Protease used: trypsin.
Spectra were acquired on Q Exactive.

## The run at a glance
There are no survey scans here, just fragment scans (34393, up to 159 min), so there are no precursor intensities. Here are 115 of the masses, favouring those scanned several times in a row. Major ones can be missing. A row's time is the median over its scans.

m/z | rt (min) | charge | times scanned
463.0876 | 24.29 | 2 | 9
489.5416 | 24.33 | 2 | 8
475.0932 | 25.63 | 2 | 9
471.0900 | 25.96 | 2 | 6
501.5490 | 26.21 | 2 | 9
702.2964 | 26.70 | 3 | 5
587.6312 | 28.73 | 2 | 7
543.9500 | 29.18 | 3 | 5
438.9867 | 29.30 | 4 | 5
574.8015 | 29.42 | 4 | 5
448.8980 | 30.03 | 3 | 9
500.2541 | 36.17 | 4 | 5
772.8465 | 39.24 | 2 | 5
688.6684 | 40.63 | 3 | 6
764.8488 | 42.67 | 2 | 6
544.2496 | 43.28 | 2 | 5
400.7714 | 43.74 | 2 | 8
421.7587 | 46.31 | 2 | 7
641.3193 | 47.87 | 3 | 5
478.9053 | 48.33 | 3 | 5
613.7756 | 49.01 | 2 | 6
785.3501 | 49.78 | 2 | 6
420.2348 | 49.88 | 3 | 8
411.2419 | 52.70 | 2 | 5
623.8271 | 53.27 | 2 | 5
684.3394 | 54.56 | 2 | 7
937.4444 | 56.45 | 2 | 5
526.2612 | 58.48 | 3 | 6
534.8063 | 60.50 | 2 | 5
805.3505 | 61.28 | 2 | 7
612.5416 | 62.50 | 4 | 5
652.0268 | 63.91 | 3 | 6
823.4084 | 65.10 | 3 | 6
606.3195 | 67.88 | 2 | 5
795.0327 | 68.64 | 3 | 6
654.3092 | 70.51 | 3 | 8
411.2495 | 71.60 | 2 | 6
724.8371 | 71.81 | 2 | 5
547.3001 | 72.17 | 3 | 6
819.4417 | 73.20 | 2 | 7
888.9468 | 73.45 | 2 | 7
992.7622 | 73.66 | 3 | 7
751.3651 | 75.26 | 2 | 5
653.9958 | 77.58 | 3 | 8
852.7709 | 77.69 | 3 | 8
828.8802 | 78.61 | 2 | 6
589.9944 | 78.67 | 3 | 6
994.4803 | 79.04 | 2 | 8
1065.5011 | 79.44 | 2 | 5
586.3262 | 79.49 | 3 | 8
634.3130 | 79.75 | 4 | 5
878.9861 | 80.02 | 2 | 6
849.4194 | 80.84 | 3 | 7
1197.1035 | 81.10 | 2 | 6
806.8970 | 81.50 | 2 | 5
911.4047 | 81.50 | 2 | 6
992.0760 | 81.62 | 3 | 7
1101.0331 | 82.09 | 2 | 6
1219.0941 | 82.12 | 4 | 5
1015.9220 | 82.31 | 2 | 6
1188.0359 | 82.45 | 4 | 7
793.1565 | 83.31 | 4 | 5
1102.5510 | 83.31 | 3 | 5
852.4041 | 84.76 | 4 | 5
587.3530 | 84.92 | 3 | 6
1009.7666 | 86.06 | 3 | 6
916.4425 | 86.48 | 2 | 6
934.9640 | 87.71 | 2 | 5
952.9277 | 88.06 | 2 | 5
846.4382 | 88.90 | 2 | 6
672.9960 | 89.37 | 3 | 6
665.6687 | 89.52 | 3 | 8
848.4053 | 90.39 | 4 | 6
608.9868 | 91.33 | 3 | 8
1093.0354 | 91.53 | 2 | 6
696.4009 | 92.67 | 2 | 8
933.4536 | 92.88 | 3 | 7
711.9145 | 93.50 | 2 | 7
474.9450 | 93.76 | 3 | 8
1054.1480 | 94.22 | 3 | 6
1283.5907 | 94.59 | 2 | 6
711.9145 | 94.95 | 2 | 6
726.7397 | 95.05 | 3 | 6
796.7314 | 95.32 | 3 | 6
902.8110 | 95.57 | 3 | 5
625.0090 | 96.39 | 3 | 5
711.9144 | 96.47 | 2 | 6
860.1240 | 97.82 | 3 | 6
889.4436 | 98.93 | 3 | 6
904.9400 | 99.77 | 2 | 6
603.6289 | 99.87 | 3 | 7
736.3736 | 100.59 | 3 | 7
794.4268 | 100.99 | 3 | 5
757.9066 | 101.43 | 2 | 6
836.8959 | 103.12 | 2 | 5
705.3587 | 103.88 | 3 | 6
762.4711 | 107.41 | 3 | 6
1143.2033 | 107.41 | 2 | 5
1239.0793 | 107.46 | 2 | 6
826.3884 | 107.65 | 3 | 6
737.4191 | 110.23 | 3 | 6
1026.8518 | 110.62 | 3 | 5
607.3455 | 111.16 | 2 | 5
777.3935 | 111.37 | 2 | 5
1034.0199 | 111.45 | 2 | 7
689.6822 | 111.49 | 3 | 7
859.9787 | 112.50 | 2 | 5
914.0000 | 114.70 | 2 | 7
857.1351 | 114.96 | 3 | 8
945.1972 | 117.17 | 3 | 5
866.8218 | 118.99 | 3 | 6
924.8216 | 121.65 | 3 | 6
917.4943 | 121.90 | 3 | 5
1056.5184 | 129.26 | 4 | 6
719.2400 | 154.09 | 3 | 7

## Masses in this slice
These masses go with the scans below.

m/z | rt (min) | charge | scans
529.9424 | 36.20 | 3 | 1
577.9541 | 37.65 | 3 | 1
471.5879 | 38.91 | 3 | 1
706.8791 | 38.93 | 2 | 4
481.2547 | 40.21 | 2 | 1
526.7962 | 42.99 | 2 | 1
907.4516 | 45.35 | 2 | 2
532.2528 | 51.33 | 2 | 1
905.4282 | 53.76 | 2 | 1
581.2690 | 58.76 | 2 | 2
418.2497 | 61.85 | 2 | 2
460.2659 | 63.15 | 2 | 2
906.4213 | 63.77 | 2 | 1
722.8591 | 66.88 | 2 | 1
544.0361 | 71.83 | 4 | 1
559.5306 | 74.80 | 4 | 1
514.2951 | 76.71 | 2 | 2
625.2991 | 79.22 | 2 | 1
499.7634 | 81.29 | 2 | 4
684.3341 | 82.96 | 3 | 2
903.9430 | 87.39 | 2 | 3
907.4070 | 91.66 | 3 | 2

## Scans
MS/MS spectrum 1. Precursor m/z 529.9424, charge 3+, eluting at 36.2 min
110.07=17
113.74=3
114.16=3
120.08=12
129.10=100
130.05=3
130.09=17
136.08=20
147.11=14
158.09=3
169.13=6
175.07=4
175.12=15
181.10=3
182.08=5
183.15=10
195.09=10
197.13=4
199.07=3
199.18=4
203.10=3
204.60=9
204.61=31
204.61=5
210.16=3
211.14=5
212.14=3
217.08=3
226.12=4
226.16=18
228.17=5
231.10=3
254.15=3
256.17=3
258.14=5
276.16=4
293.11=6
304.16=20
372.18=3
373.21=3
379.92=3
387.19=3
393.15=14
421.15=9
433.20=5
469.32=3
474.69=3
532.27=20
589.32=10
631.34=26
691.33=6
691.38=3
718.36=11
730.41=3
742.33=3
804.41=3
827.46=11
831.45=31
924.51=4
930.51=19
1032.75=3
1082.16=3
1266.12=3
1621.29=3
Peptide call: EDGHPKPPVVVEER - 99%
Peaks accounted for:
110.07=17 "Imm-H"
113.74=3 "none"
114.16=3 "none"
120.08=12 "none"
129.10=100 "none"
130.05=3 "none"
130.09=17 "none"
136.08=20 "none"
147.11=14 "none"
158.09=3 "y1-NH3"
169.13=6 "none"
175.07=4 "none"
175.12=15 "y1"
181.10=3 "none"
182.08=5 "none"
183.15=10 "none"
195.09=10 "none"
197.13=4 "none"
199.07=3 "none"
199.18=4 "none"
203.10=3 "none"
204.60=9 "none"
204.61=31 "none"
204.61=5 "none"
210.16=3 "none"
211.14=5 "none"
212.14=3 "none"
217.08=3 "a2"
226.12=4 "none"
226.16=18 "none"
228.17=5 "none"
231.10=3 "none"
254.15=3 "none"
256.17=3 "none"
258.14=5 "none"
276.16=4 "none"
293.11=6 "none"
304.16=20 "y2"
372.18=3 "b7-H2O 2+"
373.21=3 "none"
379.92=3 "none"
387.19=3 "none"
393.15=14 "none"
421.15=9 "b4-H2O"
433.20=5 "y3"
469.32=3 "none"
474.69=3 "none"
532.27=20 "y4"
589.32=10 "none"
631.34=26 "y5"
691.33=6 "none"
691.38=3 "none"
718.36=11 "none"
730.41=3 "y6"
742.33=3 "none"
804.41=3 "none"
827.46=11 "y7"
831.45=31 "none"
924.51=4 "y8"
930.51=19 "none"
1032.75=3 "none"
1082.16=3 "none"
1266.12=3 "none"
1621.29=3 "none"

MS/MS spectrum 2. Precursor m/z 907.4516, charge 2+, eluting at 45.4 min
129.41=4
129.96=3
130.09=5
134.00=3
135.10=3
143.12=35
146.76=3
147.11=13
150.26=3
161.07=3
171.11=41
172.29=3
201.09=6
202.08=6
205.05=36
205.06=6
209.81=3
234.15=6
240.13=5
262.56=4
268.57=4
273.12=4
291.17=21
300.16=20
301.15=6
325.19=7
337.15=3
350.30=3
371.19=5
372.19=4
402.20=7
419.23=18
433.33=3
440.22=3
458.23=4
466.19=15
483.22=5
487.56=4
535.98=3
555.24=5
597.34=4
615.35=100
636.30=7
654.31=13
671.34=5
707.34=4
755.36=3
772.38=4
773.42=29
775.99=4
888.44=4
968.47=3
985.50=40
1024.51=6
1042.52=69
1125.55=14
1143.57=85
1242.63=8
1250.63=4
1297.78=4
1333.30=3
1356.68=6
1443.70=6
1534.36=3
Peptide call: GLEASNVTGPDGTPVQGSK - 99%
Peaks accounted for:
129.41=4 "none"
129.96=3 "none"
130.09=5 "y1-NH3"
134.00=3 "none"
135.10=3 "none"
143.12=35 "a2"
146.76=3 "none"
147.11=13 "y1"
150.26=3 "none"
161.07=3 "none"
171.11=41 "b2"
172.29=3 "none"
201.09=6 "internal EA"
202.08=6 "internal SN"
205.05=36 "none"
205.06=6 "none"
209.81=3 "none"
234.15=6 "y2"
240.13=5 "none"
262.56=4 "none"
268.57=4 "none"
273.12=4 "internal ASN"
291.17=21 "y3"
300.16=20 "b3"
301.15=6 "internal SNV"
325.19=7 "internal PVQ"
337.15=3 "none"
350.30=3 "none"
371.19=5 "b4"
372.19=4 "internal ASNV"
402.20=7 "y4-NH3"
419.23=18 "y4"
433.33=3 "none"
440.22=3 "b5-H2O"
458.23=4 "b5"
466.19=15 "none"
483.22=5 "none"
487.56=4 "none"
535.98=3 "none"
555.24=5 "b6-NH3"
597.34=4 "y6-H2O"
615.35=100 "y6"
636.30=7 "none"
654.31=13 "b7-NH3"
671.34=5 "b7"
707.34=4 "none"
755.36=3 "b8-NH3"
772.38=4 "b8"
773.42=29 "y8"
775.99=4 "none"
888.44=4 "y9"
968.47=3 "y10-NH3"
985.50=40 "y10"
1024.51=6 "y11-H2O"
1042.52=69 "y11"
1125.55=14 "y12-H2O"
1143.57=85 "y12"
1242.63=8 "y13"
1250.63=4 "none"
1297.78=4 "none"
1333.30=3 "none"
1356.68=6 "y14"
1443.70=6 "y15"
1534.36=3 "none"

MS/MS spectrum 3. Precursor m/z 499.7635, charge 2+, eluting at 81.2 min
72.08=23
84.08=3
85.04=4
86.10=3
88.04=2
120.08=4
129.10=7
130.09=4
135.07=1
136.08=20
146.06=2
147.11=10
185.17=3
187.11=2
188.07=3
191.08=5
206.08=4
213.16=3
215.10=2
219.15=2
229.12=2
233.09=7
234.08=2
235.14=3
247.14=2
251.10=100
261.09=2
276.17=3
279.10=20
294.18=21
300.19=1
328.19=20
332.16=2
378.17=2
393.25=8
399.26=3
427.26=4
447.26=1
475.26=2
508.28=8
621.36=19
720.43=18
Peptide call: DYVLDVFK - 99%
Peaks accounted for:
72.08=23 "Imm-V"
84.08=3 "Imm-K-NH3"
85.04=4 "none"
86.10=3 "Imm-L/I"
88.04=2 "a1"
120.08=4 "Imm-F"
129.10=7 "y1-H2O"
130.09=4 "y1-NH3"
135.07=1 "none"
136.08=20 "Imm-Y"
146.06=2 "none"
147.11=10 "y1"
185.17=3 "internal VL-CO"
187.11=2 "internal DV-CO"
188.07=3 "none"
191.08=5 "none"
206.08=4 "none"
213.16=3 "internal VL"
215.10=2 "internal DV"
219.15=2 "internal VF-CO"
229.12=2 "internal LD"
233.09=7 "none"
234.08=2 "none"
235.14=3 "none"
247.14=2 "internal VF"
251.10=100 "a2"
261.09=2 "b2-H2O"
276.17=3 "y2-H2O"
279.10=20 "b2"
294.18=21 "y2"
300.19=1 "none"
328.19=20 "internal VLD"
332.16=2 "none"
378.17=2 "b3"
393.25=8 "y3"
399.26=3 "none"
427.26=4 "internal VLDV"
447.26=1 "none"
475.26=2 "internal LDVF"
508.28=8 "y4"
621.36=19 "y5"
720.43=18 "y6"

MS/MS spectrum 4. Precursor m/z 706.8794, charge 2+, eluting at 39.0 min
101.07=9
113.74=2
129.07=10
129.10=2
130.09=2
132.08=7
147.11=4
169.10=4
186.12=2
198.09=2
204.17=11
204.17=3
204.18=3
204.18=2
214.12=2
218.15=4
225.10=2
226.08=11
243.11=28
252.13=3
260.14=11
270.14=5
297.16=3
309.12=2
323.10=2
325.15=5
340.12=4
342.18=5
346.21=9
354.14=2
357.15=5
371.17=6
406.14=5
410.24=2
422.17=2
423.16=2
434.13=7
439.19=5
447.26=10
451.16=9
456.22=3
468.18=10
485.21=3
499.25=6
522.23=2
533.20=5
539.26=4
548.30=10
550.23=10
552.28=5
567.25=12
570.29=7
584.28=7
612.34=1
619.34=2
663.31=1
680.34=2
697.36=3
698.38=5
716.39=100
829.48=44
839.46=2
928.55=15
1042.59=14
Peptide call: GANQNVIPATTGAAK - 99%
Peaks accounted for:
101.07=9 "a2"
113.74=2 "none"
129.07=10 "b2"
129.10=2 "y1-H2O"
130.09=2 "y1-NH3"
132.08=7 "none"
147.11=4 "y1"
169.10=4 "internal PA"
186.12=2 "internal NV-CO"
198.09=2 "none"
204.17=11 "none"
204.17=3 "none"
204.18=3 "none"
204.18=2 "none"
214.12=2 "internal NV"
218.15=4 "y2"
225.10=2 "b3-H2O"
226.08=11 "b3-NH3"
243.11=28 "b3"
252.13=3 "internal PAT-H2O"
260.14=11 "none"
270.14=5 "internal PAT"
297.16=3 "none"
309.12=2 "none"
323.10=2 "none"
325.15=5 "none"
340.12=4 "none"
342.18=5 "internal QNV"
346.21=9 "y4"
354.14=2 "b4-NH3"
357.15=5 "internal NQN"
371.17=6 "b4"
406.14=5 "none"
410.24=2 "none"
422.17=2 "none"
423.16=2 "none"
434.13=7 "none"
439.19=5 "none"
447.26=10 "y5"
451.16=9 "none"
456.22=3 "internal NQNV"
468.18=10 "b5-NH3"
485.21=3 "b5"
499.25=6 "internal PATTGA"
522.23=2 "none"
533.20=5 "none"
539.26=4 "none"
548.30=10 "y6"
550.23=10 "none"
552.28=5 "none"
567.25=12 "b6-NH3"
570.29=7 "none"
584.28=7 "b6"
612.34=1 "none"
619.34=2 "y7"
663.31=1 "none"
680.34=2 "b7-NH3"
697.36=3 "b7"
698.38=5 "y8-H2O"
716.39=100 "y8"
829.48=44 "y9"
839.46=2 "none"
928.55=15 "y10"
1042.59=14 "y11"

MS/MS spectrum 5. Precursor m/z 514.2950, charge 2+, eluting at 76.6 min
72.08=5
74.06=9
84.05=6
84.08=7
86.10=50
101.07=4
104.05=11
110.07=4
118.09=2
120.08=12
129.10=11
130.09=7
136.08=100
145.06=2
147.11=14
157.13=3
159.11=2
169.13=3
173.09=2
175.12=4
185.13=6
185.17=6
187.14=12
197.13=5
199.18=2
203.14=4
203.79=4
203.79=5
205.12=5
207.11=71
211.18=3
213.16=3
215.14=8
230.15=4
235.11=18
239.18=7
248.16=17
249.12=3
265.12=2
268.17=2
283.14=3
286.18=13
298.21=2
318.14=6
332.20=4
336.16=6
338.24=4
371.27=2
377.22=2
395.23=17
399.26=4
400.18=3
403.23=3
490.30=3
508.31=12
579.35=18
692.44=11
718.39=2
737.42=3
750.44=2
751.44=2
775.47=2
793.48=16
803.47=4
Peptide call: AYTLALFTK - 99%
Peaks accounted for:
72.08=5 "none"
74.06=9 "Imm-T"
84.05=6 "none"
84.08=7 "Imm-K-NH3"
86.10=50 "Imm-L/I"
101.07=4 "none"
104.05=11 "none"
110.07=4 "none"
118.09=2 "none"
120.08=12 "Imm-F"
129.10=11 "y1-H2O"
130.09=7 "y1-NH3"
136.08=100 "Imm-Y"
145.06=2 "none"
147.11=14 "y1"
157.13=3 "internal LA-CO"
159.11=2 "none"
169.13=3 "none"
173.09=2 "none"
175.12=4 "none"
185.13=6 "internal LA"
185.17=6 "none"
187.14=12 "internal TL-CO"
197.13=5 "internal TL-H2O"
199.18=2 "none"
203.14=4 "none"
203.79=4 "none"
203.79=5 "none"
205.12=5 "none"
207.11=71 "a2"
211.18=3 "none"
213.16=3 "none"
215.14=8 "internal TL"
230.15=4 "y2-H2O"
235.11=18 "b2"
239.18=7 "none"
248.16=17 "y2"
249.12=3 "internal FT"
265.12=2 "internal YT"
268.17=2 "internal TLA-H2O"
283.14=3 "none"
286.18=13 "internal TLA"
298.21=2 "internal LAL"
318.14=6 "b3-H2O"
332.20=4 "internal ALF"
336.16=6 "b3"
338.24=4 "none"
371.27=2 "none"
377.22=2 "y3-H2O"
395.23=17 "y3"
399.26=4 "internal TLAL"
400.18=3 "none"
403.23=3 "none"
490.30=3 "y4-H2O"
508.31=12 "y4"
579.35=18 "y5"
692.44=11 "y6"
718.39=2 "none"
737.42=3 "none"
750.44=2 "none"
751.44=2 "none"
775.47=2 "y7-H2O"
793.48=16 "y7"
803.47=4 "none"

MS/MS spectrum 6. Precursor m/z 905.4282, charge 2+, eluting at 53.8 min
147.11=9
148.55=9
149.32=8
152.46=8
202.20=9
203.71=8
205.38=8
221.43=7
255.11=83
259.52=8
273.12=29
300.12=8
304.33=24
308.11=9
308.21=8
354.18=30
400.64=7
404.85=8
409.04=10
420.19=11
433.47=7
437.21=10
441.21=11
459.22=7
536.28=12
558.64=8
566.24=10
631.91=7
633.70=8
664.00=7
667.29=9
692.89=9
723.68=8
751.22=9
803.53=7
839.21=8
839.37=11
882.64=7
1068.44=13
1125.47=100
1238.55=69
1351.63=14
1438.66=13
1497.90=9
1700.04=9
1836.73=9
Peptide call: NGTVSIIGGGDTATC(cam)C(cam)VK - 99%
Peaks accounted for:
147.11=9 "y1"
148.55=9 "none"
149.32=8 "none"
152.46=8 "none"
202.20=9 "none"
203.71=8 "none"
205.38=8 "none"
221.43=7 "none"
255.11=83 "b3-H2O"
259.52=8 "none"
273.12=29 "b3"
300.12=8 "none"
304.33=24 "none"
308.11=9 "none"
308.21=8 "none"
354.18=30 "b4-H2O"
400.64=7 "none"
404.85=8 "none"
409.04=10 "none"
420.19=11 "none"
433.47=7 "none"
437.21=10 "none"
441.21=11 "b5-H2O"
459.22=7 "b5"
536.28=12 "none"
558.64=8 "none"
566.24=10 "y4"
631.91=7 "none"
633.70=8 "none"
664.00=7 "none"
667.29=9 "y5"
692.89=9 "none"
723.68=8 "none"
751.22=9 "none"
803.53=7 "none"
839.21=8 "none"
839.37=11 "y7"
882.64=7 "none"
1068.44=13 "y10"
1125.47=100 "y11"
1238.55=69 "y12"
1351.63=14 "y13"
1438.66=13 "y14"
1497.90=9 "none"
1700.04=9 "none"
1836.73=9 "none"

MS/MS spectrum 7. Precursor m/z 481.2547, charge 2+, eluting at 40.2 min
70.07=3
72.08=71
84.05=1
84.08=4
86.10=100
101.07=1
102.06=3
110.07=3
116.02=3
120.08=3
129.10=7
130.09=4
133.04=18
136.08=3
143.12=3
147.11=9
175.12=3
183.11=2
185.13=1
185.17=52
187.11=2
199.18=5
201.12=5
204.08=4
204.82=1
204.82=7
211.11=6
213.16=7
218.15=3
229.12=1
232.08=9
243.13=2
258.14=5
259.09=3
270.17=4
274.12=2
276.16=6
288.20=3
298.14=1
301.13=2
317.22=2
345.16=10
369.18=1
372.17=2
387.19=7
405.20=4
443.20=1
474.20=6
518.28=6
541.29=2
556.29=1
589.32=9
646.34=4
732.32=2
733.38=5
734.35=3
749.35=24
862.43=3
Peptide call: VIC(cam)ALEEK - 99%
Peaks accounted for:
70.07=3 "none"
72.08=71 "Imm-V"
84.05=1 "Imm-E-H2O"
84.08=4 "Imm-K-NH3"
86.10=100 "Imm-L/I"
101.07=1 "none"
102.06=3 "Imm-E"
110.07=3 "none"
116.02=3 "none"
120.08=3 "none"
129.10=7 "y1-H2O"
130.09=4 "y1-NH3"
133.04=18 "Imm-C(cam)"
136.08=3 "none"
143.12=3 "none"
147.11=9 "y1"
175.12=3 "none"
183.11=2 "none"
185.13=1 "internal AL"
185.17=52 "a2"
187.11=2 "none"
199.18=5 "none"
201.12=5 "none"
204.08=4 "internal C(cam)A-CO"
204.82=1 "none"
204.82=7 "none"
211.11=6 "none"
213.16=7 "b2"
218.15=3 "none"
229.12=1 "none"
232.08=9 "internal C(cam)A"
243.13=2 "internal LE"
258.14=5 "y2-H2O"
259.09=3 "internal EE"
270.17=4 "none"
274.12=2 "internal IC(cam)"
276.16=6 "y2"
288.20=3 "none"
298.14=1 "none"
301.13=2 "none"
317.22=2 "none"
345.16=10 "internal IC(cam)A"
369.18=1 "none"
372.17=2 "none"
387.19=7 "y3-H2O"
405.20=4 "y3"
443.20=1 "none"
474.20=6 "internal C(cam)ALE"
518.28=6 "y4"
541.29=2 "none"
556.29=1 "none"
589.32=9 "y5"
646.34=4 "none"
732.32=2 "y6-NH3"
733.38=5 "none"
734.35=3 "none"
749.35=24 "y6"
862.43=3 "y7"

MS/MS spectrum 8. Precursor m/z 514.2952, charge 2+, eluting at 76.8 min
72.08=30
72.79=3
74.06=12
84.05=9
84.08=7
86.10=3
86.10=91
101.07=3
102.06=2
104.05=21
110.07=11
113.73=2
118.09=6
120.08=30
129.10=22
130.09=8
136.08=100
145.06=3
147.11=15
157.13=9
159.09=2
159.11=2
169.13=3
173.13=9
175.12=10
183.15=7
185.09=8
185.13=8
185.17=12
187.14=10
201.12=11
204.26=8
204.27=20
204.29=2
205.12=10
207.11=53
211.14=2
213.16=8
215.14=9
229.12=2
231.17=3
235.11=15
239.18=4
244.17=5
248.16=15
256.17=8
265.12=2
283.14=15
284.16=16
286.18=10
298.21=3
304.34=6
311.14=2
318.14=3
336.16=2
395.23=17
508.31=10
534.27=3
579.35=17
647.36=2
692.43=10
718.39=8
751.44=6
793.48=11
The same precursor as scan 5 and at about the same time. The peaks in common include scan 5's b3, y1, y2, y3, y4, y5, y6 and y7.
Peptide call: AYTLALFTK - 99%
Peaks accounted for:
72.08=30 "none"
72.79=3 "none"
74.06=12 "Imm-T"
84.05=9 "none"
84.08=7 "Imm-K-NH3"
86.10=3 "Imm-L/I"
86.10=91 "none"
101.07=3 "none"
102.06=2 "none"
104.05=21 "none"
110.07=11 "none"
113.73=2 "none"
118.09=6 "none"
120.08=30 "Imm-F"
129.10=22 "y1-H2O"
130.09=8 "y1-NH3"
136.08=100 "Imm-Y"
145.06=3 "none"
147.11=15 "y1"
157.13=9 "none"
159.09=2 "none"
159.11=2 "none"
169.13=3 "none"
173.13=9 "none"
175.12=10 "none"
183.15=7 "none"
185.09=8 "none"
185.13=8 "none"
185.17=12 "none"
187.14=10 "none"
201.12=11 "none"
204.26=8 "none"
204.27=20 "none"
204.29=2 "none"
205.12=10 "none"
207.11=53 "a2"
211.14=2 "none"
213.16=8 "none"
215.14=9 "none"
229.12=2 "none"
231.17=3 "none"
235.11=15 "b2"
239.18=4 "none"
244.17=5 "none"
248.16=15 "y2"
256.17=8 "none"
265.12=2 "none"
283.14=15 "none"
284.16=16 "none"
286.18=10 "internal TLA"
298.21=3 "internal LAL"
304.34=6 "none"
311.14=2 "none"
318.14=3 "b3-H2O"
336.16=2 "b3"
395.23=17 "y3"
508.31=10 "y4"
534.27=3 "none"
579.35=17 "y5"
647.36=2 "none"
692.43=10 "y6"
718.39=8 "none"
751.44=6 "none"
793.48=11 "y7"

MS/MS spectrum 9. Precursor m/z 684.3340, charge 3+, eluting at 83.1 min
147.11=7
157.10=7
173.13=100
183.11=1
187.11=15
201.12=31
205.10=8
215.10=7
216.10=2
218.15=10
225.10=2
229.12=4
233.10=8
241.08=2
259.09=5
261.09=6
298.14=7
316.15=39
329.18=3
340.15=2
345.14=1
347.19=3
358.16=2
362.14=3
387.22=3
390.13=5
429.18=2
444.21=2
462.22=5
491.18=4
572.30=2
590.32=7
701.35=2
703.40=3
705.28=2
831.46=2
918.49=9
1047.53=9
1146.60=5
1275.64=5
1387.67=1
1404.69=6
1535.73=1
Peptide call: SLDVTMEEVESQIKDEAK - 99%
Peaks accounted for:
147.11=7 "y1"
157.10=7 "none"
173.13=100 "a2"
183.11=1 "b2-H2O"
187.11=15 "internal DV-CO"
201.12=31 "b2"
205.10=8 "internal TM-CO"
215.10=7 "internal DV"
216.10=2 "internal SQ"
218.15=10 "y2"
225.10=2 "none"
229.12=4 "internal LD"
233.10=8 "internal TM"
241.08=2 "internal EE-H2O"
259.09=5 "internal EE"
261.09=6 "internal ME"
298.14=7 "b3-H2O"
316.15=39 "b3"
329.18=3 "y3-H2O"
340.15=2 "internal EEV-H2O"
345.14=1 "internal ESQ"
347.19=3 "y3"
358.16=2 "internal EEV"
362.14=3 "internal TME"
387.22=3 "none"
390.13=5 "internal MEE"
429.18=2 "none"
444.21=2 "y4-H2O"
462.22=5 "y4"
491.18=4 "internal TMEE"
572.30=2 "y5-H2O"
590.32=7 "y5"
701.35=2 "none"
703.40=3 "y6"
705.28=2 "none"
831.46=2 "y7"
918.49=9 "y8"
1047.53=9 "y9"
1146.60=5 "y10"
1275.64=5 "y11"
1387.67=1 "y12-NH3"
1404.69=6 "y12"
1535.73=1 "y13"

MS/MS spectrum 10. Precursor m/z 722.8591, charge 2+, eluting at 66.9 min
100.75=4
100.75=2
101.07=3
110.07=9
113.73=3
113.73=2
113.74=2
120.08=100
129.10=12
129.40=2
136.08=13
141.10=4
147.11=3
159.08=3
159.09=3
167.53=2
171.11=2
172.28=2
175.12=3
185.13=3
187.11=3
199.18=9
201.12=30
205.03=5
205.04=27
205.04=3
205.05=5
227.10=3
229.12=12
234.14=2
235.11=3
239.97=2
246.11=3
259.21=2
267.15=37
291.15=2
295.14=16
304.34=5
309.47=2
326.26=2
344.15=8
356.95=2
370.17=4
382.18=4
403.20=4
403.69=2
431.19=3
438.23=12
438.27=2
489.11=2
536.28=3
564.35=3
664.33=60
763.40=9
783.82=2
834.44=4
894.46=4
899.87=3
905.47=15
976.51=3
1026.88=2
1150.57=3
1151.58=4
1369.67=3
Peptide call: FFSSAAAVPEGFSK - 99%
Peaks accounted for:
100.75=4 "none"
100.75=2 "none"
101.07=3 "none"
110.07=9 "none"
113.73=3 "none"
113.73=2 "none"
113.74=2 "none"
120.08=100 "Imm-F"
129.10=12 "y1-H2O"
129.40=2 "none"
136.08=13 "none"
141.10=4 "none"
147.11=3 "y1"
159.08=3 "internal SA"
159.09=3 "none"
167.53=2 "none"
171.11=2 "internal AV"
172.28=2 "none"
175.12=3 "none"
185.13=3 "none"
187.11=3 "none"
199.18=9 "none"
201.12=30 "none"
205.03=5 "none"
205.04=27 "none"
205.04=3 "none"
205.05=5 "none"
227.10=3 "internal PE"
229.12=12 "none"
234.14=2 "y2"
235.11=3 "internal FS"
239.97=2 "none"
246.11=3 "internal SSA"
259.21=2 "none"
267.15=37 "a2"
291.15=2 "none"
295.14=16 "b2"
304.34=5 "none"
309.47=2 "none"
326.26=2 "none"
344.15=8 "none"
356.95=2 "none"
370.17=4 "none"
382.18=4 "b3"
403.20=4 "none"
403.69=2 "none"
431.19=3 "internal PEGF"
438.23=12 "y4"
438.27=2 "none"
489.11=2 "none"
536.28=3 "none"
564.35=3 "none"
664.33=60 "y6"
763.40=9 "y7"
783.82=2 "none"
834.44=4 "y8"
894.46=4 "none"
899.87=3 "none"
905.47=15 "y9"
976.51=3 "y10"
1026.88=2 "none"
1150.57=3 "y12"
1151.58=4 "y12 13C"
1369.67=3 "none"

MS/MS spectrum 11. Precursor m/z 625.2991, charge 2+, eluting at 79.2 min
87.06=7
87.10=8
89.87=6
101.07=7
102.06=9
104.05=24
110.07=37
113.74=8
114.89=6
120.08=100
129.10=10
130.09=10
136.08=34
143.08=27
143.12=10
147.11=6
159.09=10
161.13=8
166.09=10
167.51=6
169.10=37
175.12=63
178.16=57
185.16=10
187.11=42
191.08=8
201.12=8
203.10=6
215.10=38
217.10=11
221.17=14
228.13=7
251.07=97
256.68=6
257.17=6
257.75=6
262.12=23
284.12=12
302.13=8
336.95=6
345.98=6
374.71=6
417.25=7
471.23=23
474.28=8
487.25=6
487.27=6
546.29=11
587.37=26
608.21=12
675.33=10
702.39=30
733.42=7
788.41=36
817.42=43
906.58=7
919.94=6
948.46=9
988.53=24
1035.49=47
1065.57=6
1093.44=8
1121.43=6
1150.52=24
Peptide call: VDSMDDLWLR - 99%
Peaks accounted for:
87.06=7 "none"
87.10=8 "none"
89.87=6 "none"
101.07=7 "none"
102.06=9 "none"
104.05=24 "Imm-M"
110.07=37 "none"
113.74=8 "none"
114.89=6 "none"
120.08=100 "none"
129.10=10 "none"
130.09=10 "none"
136.08=34 "none"
143.08=27 "none"
143.12=10 "none"
147.11=6 "none"
159.09=10 "Imm-W"
161.13=8 "none"
166.09=10 "none"
167.51=6 "none"
169.10=37 "none"
175.12=63 "y1"
178.16=57 "none"
185.16=10 "none"
187.11=42 "a2"
191.08=8 "none"
201.12=8 "none"
203.10=6 "none"
215.10=38 "b2"
217.10=11 "none"
221.17=14 "none"
228.13=7 "none"
251.07=97 "none"
256.68=6 "none"
257.17=6 "none"
257.75=6 "none"
262.12=23 "none"
284.12=12 "b3-H2O"
302.13=8 "b3"
336.95=6 "none"
345.98=6 "none"
374.71=6 "none"
417.25=7 "none"
471.23=23 "none"
474.28=8 "y3"
487.25=6 "none"
487.27=6 "none"
546.29=11 "none"
587.37=26 "y4"
608.21=12 "none"
675.33=10 "none"
702.39=30 "y5"
733.42=7 "none"
788.41=36 "none"
817.42=43 "y6"
906.58=7 "none"
919.94=6 "none"
948.46=9 "y7"
988.53=24 "none"
1035.49=47 "y8"
1065.57=6 "none"
1093.44=8 "none"
1121.43=6 "none"
1150.52=24 "y9"

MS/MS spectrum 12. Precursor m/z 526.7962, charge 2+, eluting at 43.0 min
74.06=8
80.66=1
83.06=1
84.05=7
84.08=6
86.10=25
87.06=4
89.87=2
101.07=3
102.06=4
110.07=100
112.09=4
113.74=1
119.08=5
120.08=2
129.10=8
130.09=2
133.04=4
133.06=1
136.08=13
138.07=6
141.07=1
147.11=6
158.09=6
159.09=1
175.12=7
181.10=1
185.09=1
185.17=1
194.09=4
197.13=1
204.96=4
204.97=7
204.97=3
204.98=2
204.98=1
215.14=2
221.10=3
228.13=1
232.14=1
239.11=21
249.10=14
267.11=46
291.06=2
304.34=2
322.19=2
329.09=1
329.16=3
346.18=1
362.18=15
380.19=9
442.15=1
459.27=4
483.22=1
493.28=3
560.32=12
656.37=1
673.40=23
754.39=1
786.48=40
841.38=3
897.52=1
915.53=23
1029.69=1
Peptide call: HEIITLNGR - 99%
Peaks accounted for:
74.06=8 "Imm-T"
80.66=1 "none"
83.06=1 "none"
84.05=7 "Imm-E-H2O"
84.08=6 "none"
86.10=25 "Imm-L/I"
87.06=4 "Imm-N"
89.87=2 "none"
101.07=3 "none"
102.06=4 "Imm-E"
110.07=100 "Imm-H"
112.09=4 "Imm-R-NH3"
113.74=1 "none"
119.08=5 "none"
120.08=2 "none"
129.10=8 "none"
130.09=2 "none"
133.04=4 "none"
133.06=1 "none"
136.08=13 "none"
138.07=6 "none"
141.07=1 "none"
147.11=6 "none"
158.09=6 "y1-NH3"
159.09=1 "none"
175.12=7 "y1"
181.10=1 "none"
185.09=1 "none"
185.17=1 "none"
194.09=4 "none"
197.13=1 "internal IT-H2O"
204.96=4 "none"
204.97=7 "none"
204.97=3 "none"
204.98=2 "none"
204.98=1 "none"
215.14=2 "internal IT"
221.10=3 "none"
228.13=1 "internal LN"
232.14=1 "y2"
239.11=21 "a2"
249.10=14 "b2-H2O"
267.11=46 "b2"
291.06=2 "none"
304.34=2 "none"
322.19=2 "none"
329.09=1 "none"
329.16=3 "y3-NH3"
346.18=1 "y3"
362.18=15 "b3-H2O"
380.19=9 "b3"
442.15=1 "none"
459.27=4 "y4"
483.22=1 "none"
493.28=3 "b4"
560.32=12 "y5"
656.37=1 "y6-NH3"
673.40=23 "y6"
754.39=1 "none"
786.48=40 "y7"
841.38=3 "none"
897.52=1 "y8-H2O"
915.53=23 "y8"
1029.69=1 "none"

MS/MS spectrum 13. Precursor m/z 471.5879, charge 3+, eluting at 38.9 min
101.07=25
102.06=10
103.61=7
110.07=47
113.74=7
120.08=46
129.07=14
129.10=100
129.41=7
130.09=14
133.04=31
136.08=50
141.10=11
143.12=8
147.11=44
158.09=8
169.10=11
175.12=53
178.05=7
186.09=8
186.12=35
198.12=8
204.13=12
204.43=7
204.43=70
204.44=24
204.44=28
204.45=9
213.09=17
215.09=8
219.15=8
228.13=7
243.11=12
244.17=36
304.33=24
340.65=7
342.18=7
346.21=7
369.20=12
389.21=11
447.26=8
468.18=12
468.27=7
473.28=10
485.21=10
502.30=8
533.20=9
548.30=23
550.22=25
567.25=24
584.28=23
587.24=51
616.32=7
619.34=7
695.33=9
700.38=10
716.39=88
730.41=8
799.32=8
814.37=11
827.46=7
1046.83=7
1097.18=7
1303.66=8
Same neutral mass as scan 4, in a different charge state and at about the same time. The peaks in common include that scan's b5, b6, y1, y4, y5, y6, y7 and y8.
Peptide call: GANQNVIPATTGAAK - 99%
Peaks accounted for:
101.07=25 "a2"
102.06=10 "none"
103.61=7 "none"
110.07=47 "none"
113.74=7 "none"
120.08=46 "none"
129.07=14 "b2"
129.10=100 "y1-H2O"
129.41=7 "none"
130.09=14 "y1-NH3"
133.04=31 "none"
136.08=50 "none"
141.10=11 "none"
143.12=8 "none"
147.11=44 "y1"
158.09=8 "none"
169.10=11 "none"
175.12=53 "none"
178.05=7 "none"
186.09=8 "none"
186.12=35 "none"
198.12=8 "none"
204.13=12 "none"
204.43=7 "none"
204.43=70 "none"
204.44=24 "none"
204.44=28 "none"
204.45=9 "none"
213.09=17 "none"
215.09=8 "none"
219.15=8 "none"
228.13=7 "none"
243.11=12 "b3"
244.17=36 "none"
304.33=24 "none"
340.65=7 "none"
342.18=7 "internal QNV"
346.21=7 "y4"
369.20=12 "none"
389.21=11 "none"
447.26=8 "y5"
468.18=12 "b5-NH3"
468.27=7 "none"
473.28=10 "none"
485.21=10 "b5"
502.30=8 "none"
533.20=9 "none"
548.30=23 "y6"
550.22=25 "none"
567.25=24 "b6-NH3"
584.28=23 "b6"
587.24=51 "none"
616.32=7 "none"
619.34=7 "y7"
695.33=9 "none"
700.38=10 "none"
716.39=88 "y8"
730.41=8 "none"
799.32=8 "none"
814.37=11 "none"
827.46=7 "none"
1046.83=7 "none"
1097.18=7 "none"
1303.66=8 "none"

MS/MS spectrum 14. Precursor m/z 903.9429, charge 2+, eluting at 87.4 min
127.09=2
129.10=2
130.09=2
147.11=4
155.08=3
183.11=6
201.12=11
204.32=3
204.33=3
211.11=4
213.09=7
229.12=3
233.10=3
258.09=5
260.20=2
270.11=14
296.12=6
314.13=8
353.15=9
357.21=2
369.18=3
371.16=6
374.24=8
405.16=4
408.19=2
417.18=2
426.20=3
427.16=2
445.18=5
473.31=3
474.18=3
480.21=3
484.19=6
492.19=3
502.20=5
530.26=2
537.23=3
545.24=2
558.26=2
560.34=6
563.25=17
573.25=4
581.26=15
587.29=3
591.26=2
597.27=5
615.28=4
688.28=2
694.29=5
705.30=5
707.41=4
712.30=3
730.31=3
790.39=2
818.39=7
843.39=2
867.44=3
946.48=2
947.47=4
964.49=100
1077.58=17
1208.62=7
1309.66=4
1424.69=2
Peptide call: EVGPDTMIPC(cam)FSVNLK - 99%
Peaks accounted for:
127.09=2 "internal GP-CO"
129.10=2 "y1-H2O"
130.09=2 "y1-NH3"
147.11=4 "y1"
155.08=3 "internal GP"
183.11=6 "none"
201.12=11 "a2"
204.32=3 "none"
204.33=3 "none"
211.11=4 "b2-H2O"
213.09=7 "internal PD"
229.12=3 "b2"
233.10=3 "internal TM"
258.09=5 "internal PC(cam)"
260.20=2 "y2"
270.11=14 "internal GPD"
296.12=6 "internal PDT-H2O"
314.13=8 "internal PDT"
353.15=9 "none"
357.21=2 "y3-NH3"
369.18=3 "internal VGPD"
371.16=6 "internal GPDT"
374.24=8 "y3"
405.16=4 "internal PC(cam)F"
408.19=2 "none"
417.18=2 "none"
426.20=3 "none"
427.16=2 "none"
445.18=5 "internal PDTM"
473.31=3 "y4"
474.18=3 "none"
480.21=3 "b5-H2O"
484.19=6 "none"
492.19=3 "internal PC(cam)FS"
502.20=5 "none"
530.26=2 "none"
537.23=3 "none"
545.24=2 "none"
558.26=2 "internal PDTMI"
560.34=6 "y5"
563.25=17 "none"
573.25=4 "none"
581.26=15 "b6-H2O"
587.29=3 "none"
591.26=2 "internal PC(cam)FSV"
597.27=5 "none"
615.28=4 "none"
688.28=2 "none"
694.29=5 "none"
705.30=5 "internal PC(cam)FSVN"
707.41=4 "y6"
712.30=3 "b7-H2O"
730.31=3 "b7"
790.39=2 "none"
818.39=7 "none"
843.39=2 "b8"
867.44=3 "y7"
946.48=2 "y8-H2O"
947.47=4 "y8-NH3"
964.49=100 "y8"
1077.58=17 "y9"
1208.62=7 "y10"
1309.66=4 "y11"
1424.69=2 "y12"

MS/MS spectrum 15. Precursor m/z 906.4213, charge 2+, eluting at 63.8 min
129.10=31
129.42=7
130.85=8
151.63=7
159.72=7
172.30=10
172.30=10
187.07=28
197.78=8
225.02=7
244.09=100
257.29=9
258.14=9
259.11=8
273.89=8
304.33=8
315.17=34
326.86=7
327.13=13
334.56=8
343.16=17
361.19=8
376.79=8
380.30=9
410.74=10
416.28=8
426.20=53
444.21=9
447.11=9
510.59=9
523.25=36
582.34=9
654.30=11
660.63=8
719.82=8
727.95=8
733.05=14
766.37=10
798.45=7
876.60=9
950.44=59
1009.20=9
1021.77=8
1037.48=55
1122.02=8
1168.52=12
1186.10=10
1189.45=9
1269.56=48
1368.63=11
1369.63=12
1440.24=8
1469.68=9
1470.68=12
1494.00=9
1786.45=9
Peptide call: DAGVTVTMSPAQMGSTMK - 99%
Peaks accounted for:
129.10=31 "y1-H2O"
129.42=7 "none"
130.85=8 "none"
151.63=7 "none"
159.72=7 "none"
172.30=10 "none"
172.30=10 "none"
187.07=28 "b2"
197.78=8 "none"
225.02=7 "none"
244.09=100 "b3"
257.29=9 "none"
258.14=9 "internal GVT"
259.11=8 "none"
273.89=8 "none"
304.33=8 "none"
315.17=34 "a4"
326.86=7 "none"
327.13=13 "none"
334.56=8 "none"
343.16=17 "b4"
361.19=8 "y3-H2O"
376.79=8 "none"
380.30=9 "none"
410.74=10 "none"
416.28=8 "none"
426.20=53 "b5-H2O"
444.21=9 "b5"
447.11=9 "none"
510.59=9 "none"
523.25=36 "y5"
582.34=9 "none"
654.30=11 "y6"
660.63=8 "none"
719.82=8 "none"
727.95=8 "none"
733.05=14 "none"
766.37=10 "none"
798.45=7 "none"
876.60=9 "none"
950.44=59 "y9"
1009.20=9 "none"
1021.77=8 "none"
1037.48=55 "y10"
1122.02=8 "none"
1168.52=12 "y11"
1186.10=10 "none"
1189.45=9 "none"
1269.56=48 "y12"
1368.63=11 "y13"
1369.63=12 "y13 13C"
1440.24=8 "none"
1469.68=9 "y14"
1470.68=12 "y14 13C"
1494.00=9 "none"
1786.45=9 "none"

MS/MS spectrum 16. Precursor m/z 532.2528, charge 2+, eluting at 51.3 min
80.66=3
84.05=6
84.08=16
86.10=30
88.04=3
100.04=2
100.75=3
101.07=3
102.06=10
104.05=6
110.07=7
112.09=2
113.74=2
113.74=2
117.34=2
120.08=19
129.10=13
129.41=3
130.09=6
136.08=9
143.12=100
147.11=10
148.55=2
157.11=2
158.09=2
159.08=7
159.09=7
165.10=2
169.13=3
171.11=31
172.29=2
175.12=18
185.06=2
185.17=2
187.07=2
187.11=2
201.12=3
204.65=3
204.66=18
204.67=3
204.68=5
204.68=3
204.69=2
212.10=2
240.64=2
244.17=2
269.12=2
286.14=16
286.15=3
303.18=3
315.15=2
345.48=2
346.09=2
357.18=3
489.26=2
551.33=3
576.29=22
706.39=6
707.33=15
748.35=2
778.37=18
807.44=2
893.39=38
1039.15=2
Peptide call: AVDAMSWQR - 99%
Peaks accounted for:
80.66=3 "none"
84.05=6 "Imm-Q-NH3"
84.08=16 "none"
86.10=30 "none"
88.04=3 "Imm-D"
100.04=2 "none"
100.75=3 "none"
101.07=3 "Imm-Q"
102.06=10 "none"
104.05=6 "Imm-M"
110.07=7 "none"
112.09=2 "Imm-R-NH3"
113.74=2 "none"
113.74=2 "none"
117.34=2 "none"
120.08=19 "none"
129.10=13 "none"
129.41=3 "none"
130.09=6 "none"
136.08=9 "none"
143.12=100 "a2"
147.11=10 "none"
148.55=2 "none"
157.11=2 "y1-H2O"
158.09=2 "y1-NH3"
159.08=7 "internal DA-CO"
159.09=7 "Imm-W"
165.10=2 "none"
169.13=3 "none"
171.11=31 "b2"
172.29=2 "none"
175.12=18 "y1"
185.06=2 "none"
185.17=2 "none"
187.07=2 "internal DA"
187.11=2 "none"
201.12=3 "none"
204.65=3 "none"
204.66=18 "none"
204.67=3 "none"
204.68=5 "none"
204.68=3 "none"
204.69=2 "none"
212.10=2 "none"
240.64=2 "none"
244.17=2 "none"
269.12=2 "none"
286.14=16 "b3"
286.15=3 "y2-NH3"
303.18=3 "y2"
315.15=2 "internal WQ"
345.48=2 "none"
346.09=2 "none"
357.18=3 "b4"
489.26=2 "y3"
551.33=3 "none"
576.29=22 "y4"
706.39=6 "none"
707.33=15 "y5"
748.35=2 "none"
778.37=18 "y6"
807.44=2 "none"
893.39=38 "y7"
1039.15=2 "none"

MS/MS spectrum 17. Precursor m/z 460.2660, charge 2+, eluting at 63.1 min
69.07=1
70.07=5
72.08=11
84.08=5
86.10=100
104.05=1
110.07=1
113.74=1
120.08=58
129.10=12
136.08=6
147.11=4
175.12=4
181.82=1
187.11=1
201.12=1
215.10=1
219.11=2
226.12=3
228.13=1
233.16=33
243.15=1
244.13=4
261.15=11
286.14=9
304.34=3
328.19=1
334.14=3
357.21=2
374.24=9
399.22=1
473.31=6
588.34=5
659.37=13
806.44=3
Peptide call: LFADVLNK - 99%
Peaks accounted for:
69.07=1 "none"
70.07=5 "none"
72.08=11 "Imm-V"
84.08=5 "Imm-K-NH3"
86.10=100 "Imm-L/I"
104.05=1 "none"
110.07=1 "none"
113.74=1 "none"
120.08=58 "Imm-F"
129.10=12 "y1-H2O"
136.08=6 "none"
147.11=4 "y1"
175.12=4 "none"
181.82=1 "none"
187.11=1 "internal DV-CO"
201.12=1 "none"
215.10=1 "internal DV"
219.11=2 "internal FA"
226.12=3 "none"
228.13=1 "internal LN"
233.16=33 "a2"
243.15=1 "y2-H2O"
244.13=4 "y2-NH3"
261.15=11 "none"
286.14=9 "internal ADV"
304.34=3 "none"
328.19=1 "internal DVL"
334.14=3 "internal FAD"
357.21=2 "y3-NH3"
374.24=9 "y3"
399.22=1 "internal ADVL"
473.31=6 "y4"
588.34=5 "y5"
659.37=13 "b6"
806.44=3 "y7"

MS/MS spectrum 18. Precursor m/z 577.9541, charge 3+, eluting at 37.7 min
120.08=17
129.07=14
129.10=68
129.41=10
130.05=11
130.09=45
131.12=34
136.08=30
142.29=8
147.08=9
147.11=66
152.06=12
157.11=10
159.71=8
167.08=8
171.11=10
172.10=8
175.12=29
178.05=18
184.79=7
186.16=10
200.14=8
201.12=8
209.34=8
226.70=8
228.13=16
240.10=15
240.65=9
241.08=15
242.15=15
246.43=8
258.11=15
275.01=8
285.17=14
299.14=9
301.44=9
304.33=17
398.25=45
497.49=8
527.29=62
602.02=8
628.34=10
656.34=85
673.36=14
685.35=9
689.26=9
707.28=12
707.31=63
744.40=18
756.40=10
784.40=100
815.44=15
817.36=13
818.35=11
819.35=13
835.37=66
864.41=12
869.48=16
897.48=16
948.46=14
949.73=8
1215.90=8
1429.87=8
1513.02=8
Peptide call: RQIEEQLQECRGDK - 99%
Peaks accounted for:
120.08=17 "none"
129.07=14 "none"
129.10=68 "y1-H2O"
129.41=10 "none"
130.05=11 "none"
130.09=45 "y1-NH3"
131.12=34 "none"
136.08=30 "none"
142.29=8 "none"
147.08=9 "none"
147.11=66 "y1"
152.06=12 "none"
157.11=10 "none"
159.71=8 "none"
167.08=8 "none"
171.11=10 "none"
172.10=8 "none"
175.12=29 "none"
178.05=18 "none"
184.79=7 "none"
186.16=10 "none"
200.14=8 "none"
201.12=8 "none"
209.34=8 "none"
226.70=8 "none"
228.13=16 "none"
240.10=15 "internal EQ-H2O"
240.65=9 "none"
241.08=15 "none"
242.15=15 "internal QI"
246.43=8 "none"
258.11=15 "internal EQ"
275.01=8 "none"
285.17=14 "b2"
299.14=9 "none"
301.44=9 "none"
304.33=17 "none"
398.25=45 "b3"
497.49=8 "none"
527.29=62 "b4"
602.02=8 "none"
628.34=10 "a5"
656.34=85 "b5"
673.36=14 "none"
685.35=9 "none"
689.26=9 "none"
707.28=12 "none"
707.31=63 "y6"
744.40=18 "none"
756.40=10 "a6"
784.40=100 "b6"
815.44=15 "none"
817.36=13 "y7-H2O"
818.35=11 "y7-NH3"
819.35=13 "none"
835.37=66 "y7"
864.41=12 "none"
869.48=16 "a7"
897.48=16 "b7"
948.46=14 "y8"
949.73=8 "none"
1215.90=8 "none"
1429.87=8 "none"
1513.02=8 "none"

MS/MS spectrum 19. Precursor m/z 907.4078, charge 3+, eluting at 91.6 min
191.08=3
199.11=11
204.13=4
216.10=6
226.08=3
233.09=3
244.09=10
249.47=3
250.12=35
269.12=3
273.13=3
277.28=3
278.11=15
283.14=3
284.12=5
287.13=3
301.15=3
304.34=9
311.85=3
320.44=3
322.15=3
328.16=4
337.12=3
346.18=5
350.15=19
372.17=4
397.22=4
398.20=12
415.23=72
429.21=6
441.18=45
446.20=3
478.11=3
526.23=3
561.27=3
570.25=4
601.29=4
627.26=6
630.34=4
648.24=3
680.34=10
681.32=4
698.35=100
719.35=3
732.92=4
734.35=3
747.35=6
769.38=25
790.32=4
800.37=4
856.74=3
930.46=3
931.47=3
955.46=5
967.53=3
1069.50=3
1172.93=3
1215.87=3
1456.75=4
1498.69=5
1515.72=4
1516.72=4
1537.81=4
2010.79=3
Peptide call: NYYWYDNSVPTFTNWAPGEPNGK - 99%
Peaks accounted for:
191.08=3 "none"
199.11=11 "internal PT"
204.13=4 "y2"
216.10=6 "internal TN"
226.08=3 "none"
233.09=3 "none"
244.09=10 "none"
249.47=3 "none"
250.12=35 "a2"
269.12=3 "internal PNG"
273.13=3 "none"
277.28=3 "none"
278.11=15 "b2"
283.14=3 "none"
284.12=5 "internal PGE"
287.13=3 "none"
301.15=3 "y6 2+"
304.34=9 "none"
311.85=3 "none"
320.44=3 "none"
322.15=3 "internal YW-CO"
328.16=4 "internal PTF-H2O"
337.12=3 "none"
346.18=5 "internal PTF"
350.15=19 "internal YW"
372.17=4 "internal NWA"
397.22=4 "y4-H2O"
398.20=12 "y4-NH3"
415.23=72 "y4"
429.21=6 "none"
441.18=45 "b3"
446.20=3 "none"
478.11=3 "none"
526.23=3 "none"
561.27=3 "internal PTFTN"
570.25=4 "none"
601.29=4 "y6"
627.26=6 "b4"
630.34=4 "none"
648.24=3 "none"
680.34=10 "y7-H2O"
681.32=4 "y7-NH3"
698.35=100 "y7"
719.35=3 "none"
732.92=4 "none"
734.35=3 "none"
747.35=6 "internal PTFTNW"
769.38=25 "y8"
790.32=4 "b5"
800.37=4 "none"
856.74=3 "none"
930.46=3 "none"
931.47=3 "none"
955.46=5 "y9"
967.53=3 "none"
1069.50=3 "y10"
1172.93=3 "none"
1215.87=3 "none"
1456.75=4 "none"
1498.69=5 "y14-NH3"
1515.72=4 "y14"
1516.72=4 "y14 13C"
1537.81=4 "none"
2010.79=3 "none"

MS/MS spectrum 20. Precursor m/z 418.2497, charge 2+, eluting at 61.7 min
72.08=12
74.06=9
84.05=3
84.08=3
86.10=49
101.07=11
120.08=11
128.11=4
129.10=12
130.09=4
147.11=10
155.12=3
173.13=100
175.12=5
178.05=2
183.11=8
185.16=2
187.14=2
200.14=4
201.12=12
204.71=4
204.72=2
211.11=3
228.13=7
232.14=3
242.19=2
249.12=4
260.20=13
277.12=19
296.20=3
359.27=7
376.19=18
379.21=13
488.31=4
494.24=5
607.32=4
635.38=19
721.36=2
Peptide call: TVFEVLK - 90%
Peaks accounted for:
72.08=12 "Imm-V"
74.06=9 "a1"
84.05=3 "Imm-E-H2O"
84.08=3 "Imm-K-NH3"
86.10=49 "Imm-L/I"
101.07=11 "none"
120.08=11 "Imm-F"
128.11=4 "none"
129.10=12 "y1-H2O"
130.09=4 "y1-NH3"
147.11=10 "y1"
155.12=3 "none"
173.13=100 "a2"
175.12=5 "none"
178.05=2 "none"
183.11=8 "b2-H2O"
185.16=2 "none"
187.14=2 "none"
200.14=4 "none"
201.12=12 "b2"
204.71=4 "none"
204.72=2 "none"
211.11=3 "none"
228.13=7 "none"
232.14=3 "none"
242.19=2 "y2-H2O"
249.12=4 "internal FE-CO"
260.20=13 "y2"
277.12=19 "internal FE"
296.20=3 "none"
359.27=7 "y3"
376.19=18 "internal VFE"
379.21=13 "none"
488.31=4 "y4"
494.24=5 "none"
607.32=4 "none"
635.38=19 "y5"
721.36=2 "none"

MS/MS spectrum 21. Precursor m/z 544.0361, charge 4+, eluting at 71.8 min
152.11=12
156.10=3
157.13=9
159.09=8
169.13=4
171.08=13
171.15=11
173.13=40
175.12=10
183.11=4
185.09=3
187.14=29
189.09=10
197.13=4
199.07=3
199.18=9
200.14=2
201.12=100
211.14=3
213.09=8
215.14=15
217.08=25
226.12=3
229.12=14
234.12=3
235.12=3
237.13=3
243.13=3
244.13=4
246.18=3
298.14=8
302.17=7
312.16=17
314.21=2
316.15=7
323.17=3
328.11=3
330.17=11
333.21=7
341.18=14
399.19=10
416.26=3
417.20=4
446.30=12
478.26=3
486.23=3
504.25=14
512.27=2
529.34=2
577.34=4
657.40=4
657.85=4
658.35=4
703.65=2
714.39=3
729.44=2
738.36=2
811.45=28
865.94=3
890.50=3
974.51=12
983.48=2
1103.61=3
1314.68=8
Peptide call: LTDISLTDPDKYPHMLSVK - 99%
Peaks accounted for:
152.11=12 "none"
156.10=3 "none"
157.13=9 "none"
159.09=8 "none"
169.13=4 "none"
171.08=13 "none"
171.15=11 "none"
173.13=40 "none"
175.12=10 "none"
183.11=4 "none"
185.09=3 "none"
187.14=29 "a2"
189.09=10 "none"
197.13=4 "b2-H2O"
199.07=3 "none"
199.18=9 "none"
200.14=2 "none"
201.12=100 "none"
211.14=3 "none"
213.09=8 "none"
215.14=15 "b2"
217.08=25 "none"
226.12=3 "none"
229.12=14 "none"
234.12=3 "none"
235.12=3 "none"
237.13=3 "none"
243.13=3 "none"
244.13=4 "none"
246.18=3 "y2"
298.14=8 "internal DIS-H2O"
302.17=7 "a3"
312.16=17 "b3-H2O"
314.21=2 "internal ISL"
316.15=7 "internal DIS"
323.17=3 "none"
328.11=3 "internal DPD"
330.17=11 "b3"
333.21=7 "y3"
341.18=14 "internal PDK"
399.19=10 "none"
416.26=3 "none"
417.20=4 "internal TDIS"
446.30=12 "y4"
478.26=3 "none"
486.23=3 "none"
504.25=14 "internal PDKY"
512.27=2 "b5-H2O"
529.34=2 "none"
577.34=4 "y5"
657.40=4 "none"
657.85=4 "y11 2+"
658.35=4 "y11 2+ 13C"
703.65=2 "none"
714.39=3 "y6"
729.44=2 "none"
738.36=2 "internal PDKYPH"
811.45=28 "y7"
865.94=3 "y15 2+"
890.50=3 "none"
974.51=12 "y8"
983.48=2 "none"
1103.61=3 "none"
1314.68=8 "y11"

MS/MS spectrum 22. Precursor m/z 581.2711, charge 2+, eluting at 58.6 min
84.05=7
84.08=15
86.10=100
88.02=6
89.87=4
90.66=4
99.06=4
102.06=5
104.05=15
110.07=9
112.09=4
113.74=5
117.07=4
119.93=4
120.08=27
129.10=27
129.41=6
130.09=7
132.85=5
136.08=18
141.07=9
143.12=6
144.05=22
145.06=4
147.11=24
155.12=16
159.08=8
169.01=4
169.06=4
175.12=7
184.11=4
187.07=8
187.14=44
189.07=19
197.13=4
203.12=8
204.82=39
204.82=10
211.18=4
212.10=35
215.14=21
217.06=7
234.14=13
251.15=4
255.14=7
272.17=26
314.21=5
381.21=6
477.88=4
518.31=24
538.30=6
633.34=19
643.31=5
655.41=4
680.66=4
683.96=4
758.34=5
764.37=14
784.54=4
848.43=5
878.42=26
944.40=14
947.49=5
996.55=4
Peptide call: ADPNMDFVPR - 98%
Peaks accounted for:
84.05=7 "none"
84.08=15 "none"
86.10=100 "none"
88.02=6 "none"
89.87=4 "none"
90.66=4 "none"
99.06=4 "none"
102.06=5 "none"
104.05=15 "Imm-M"
110.07=9 "none"
112.09=4 "Imm-R-NH3"
113.74=5 "none"
117.07=4 "none"
119.93=4 "none"
120.08=27 "Imm-F"
129.10=27 "none"
129.41=6 "none"
130.09=7 "none"
132.85=5 "none"
136.08=18 "none"
141.07=9 "none"
143.12=6 "none"
144.05=22 "none"
145.06=4 "none"
147.11=24 "none"
155.12=16 "none"
159.08=8 "a2"
169.01=4 "none"
169.06=4 "b2-H2O"
175.12=7 "y1"
184.11=4 "none"
187.07=8 "b2"
187.14=44 "none"
189.07=19 "none"
197.13=4 "none"
203.12=8 "none"
204.82=39 "none"
204.82=10 "none"
211.18=4 "none"
212.10=35 "none"
215.14=21 "none"
217.06=7 "none"
234.14=13 "none"
251.15=4 "none"
255.14=7 "y2-NH3"
272.17=26 "y2"
314.21=5 "none"
381.21=6 "none"
477.88=4 "none"
518.31=24 "y4"
538.30=6 "none"
633.34=19 "y5"
643.31=5 "none"
655.41=4 "none"
680.66=4 "none"
683.96=4 "none"
758.34=5 "none"
764.37=14 "y6"
784.54=4 "none"
848.43=5 "none"
878.42=26 "y7"
944.40=14 "none"
947.49=5 "none"
996.55=4 "none"

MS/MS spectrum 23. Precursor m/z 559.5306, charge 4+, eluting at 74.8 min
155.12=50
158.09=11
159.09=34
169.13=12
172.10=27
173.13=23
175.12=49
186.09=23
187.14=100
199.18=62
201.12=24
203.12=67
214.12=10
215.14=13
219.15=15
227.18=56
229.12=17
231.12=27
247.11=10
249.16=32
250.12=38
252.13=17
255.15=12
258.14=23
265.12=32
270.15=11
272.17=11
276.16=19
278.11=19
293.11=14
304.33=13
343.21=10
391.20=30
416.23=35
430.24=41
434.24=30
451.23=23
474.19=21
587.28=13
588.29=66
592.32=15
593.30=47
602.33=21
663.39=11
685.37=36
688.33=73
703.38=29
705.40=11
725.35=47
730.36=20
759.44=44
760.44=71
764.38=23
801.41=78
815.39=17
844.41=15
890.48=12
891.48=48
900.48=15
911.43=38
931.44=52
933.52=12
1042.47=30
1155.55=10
Peptide call: KGFTPATVNYLMWHHFER via the M+1 peak - 99%
Peaks accounted for:
155.12=50 "none"
158.09=11 "y1-NH3"
159.09=34 "Imm-W"
169.13=12 "none"
172.10=27 "none"
173.13=23 "none"
175.12=49 "y1"
186.09=23 "none"
187.14=100 "none"
199.18=62 "none"
201.12=24 "none"
203.12=67 "none"
214.12=10 "none"
215.14=13 "none"
219.15=15 "none"
227.18=56 "none"
229.12=17 "none"
231.12=27 "none"
247.11=10 "none"
249.16=32 "none"
250.12=38 "none"
252.13=17 "internal TPA-H2O"
255.15=12 "none"
258.14=23 "none"
265.12=32 "none"
270.15=11 "internal TPA"
272.17=11 "none"
276.16=19 "none"
278.11=19 "none"
293.11=14 "none"
304.33=13 "none"
343.21=10 "none"
391.20=30 "internal NYL"
416.23=35 "b4-H2O"
430.24=41 "none"
434.24=30 "b4"
451.23=23 "y3"
474.19=21 "none"
587.28=13 "none"
588.29=66 "y4"
592.32=15 "none"
593.30=47 "none"
602.33=21 "b6"
663.39=11 "none"
685.37=36 "b7-H2O"
688.33=73 "none"
703.38=29 "b7"
705.40=11 "none"
725.35=47 "y5"
730.36=20 "none"
759.44=44 "none"
760.44=71 "none"
764.38=23 "none"
801.41=78 "none"
815.39=17 "none"
844.41=15 "none"
890.48=12 "none"
891.48=48 "none"
900.48=15 "none"
911.43=38 "y6"
931.44=52 "none"
933.52=12 "none"
1042.47=30 "y7"
1155.55=10 "y8"

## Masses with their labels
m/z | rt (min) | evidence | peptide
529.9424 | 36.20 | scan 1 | EDGHPKPPVVVEER
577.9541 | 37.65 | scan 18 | RQIEEQLQECRGDK
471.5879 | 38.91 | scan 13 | GANQNVIPATTGAAK
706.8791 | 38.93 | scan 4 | GANQNVIPATTGAAK
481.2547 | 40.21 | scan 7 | VIC(cam)ALEEK
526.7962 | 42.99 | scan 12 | HEIITLNGR
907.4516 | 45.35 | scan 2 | GLEASNVTGPDGTPVQGSK
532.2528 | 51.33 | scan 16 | AVDAMSWQR
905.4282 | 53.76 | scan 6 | NGTVSIIGGGDTATC(cam)C(cam)VK
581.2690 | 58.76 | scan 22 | ADPNMDFVPR
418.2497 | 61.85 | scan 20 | TVFEVLK
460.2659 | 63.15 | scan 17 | LFADVLNK
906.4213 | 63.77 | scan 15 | DAGVTVTMSPAQMGSTMK
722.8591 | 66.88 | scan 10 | FFSSAAAVPEGFSK
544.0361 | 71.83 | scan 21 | LTDISLTDPDKYPHMLSVK
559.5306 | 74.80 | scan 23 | KGFTPATVNYLMWHHFER via the M+1 peak
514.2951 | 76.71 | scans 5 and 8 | AYTLALFTK
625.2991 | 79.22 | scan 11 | VDSMDDLWLR
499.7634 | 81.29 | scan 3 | DYVLDVFK
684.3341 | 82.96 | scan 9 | SLDVTMEEVESQIKDEAK
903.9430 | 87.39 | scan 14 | EVGPDTMIPC(cam)FSVNLK
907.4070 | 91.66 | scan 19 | NYYWYDNSVPTFTNWAPGEPNGK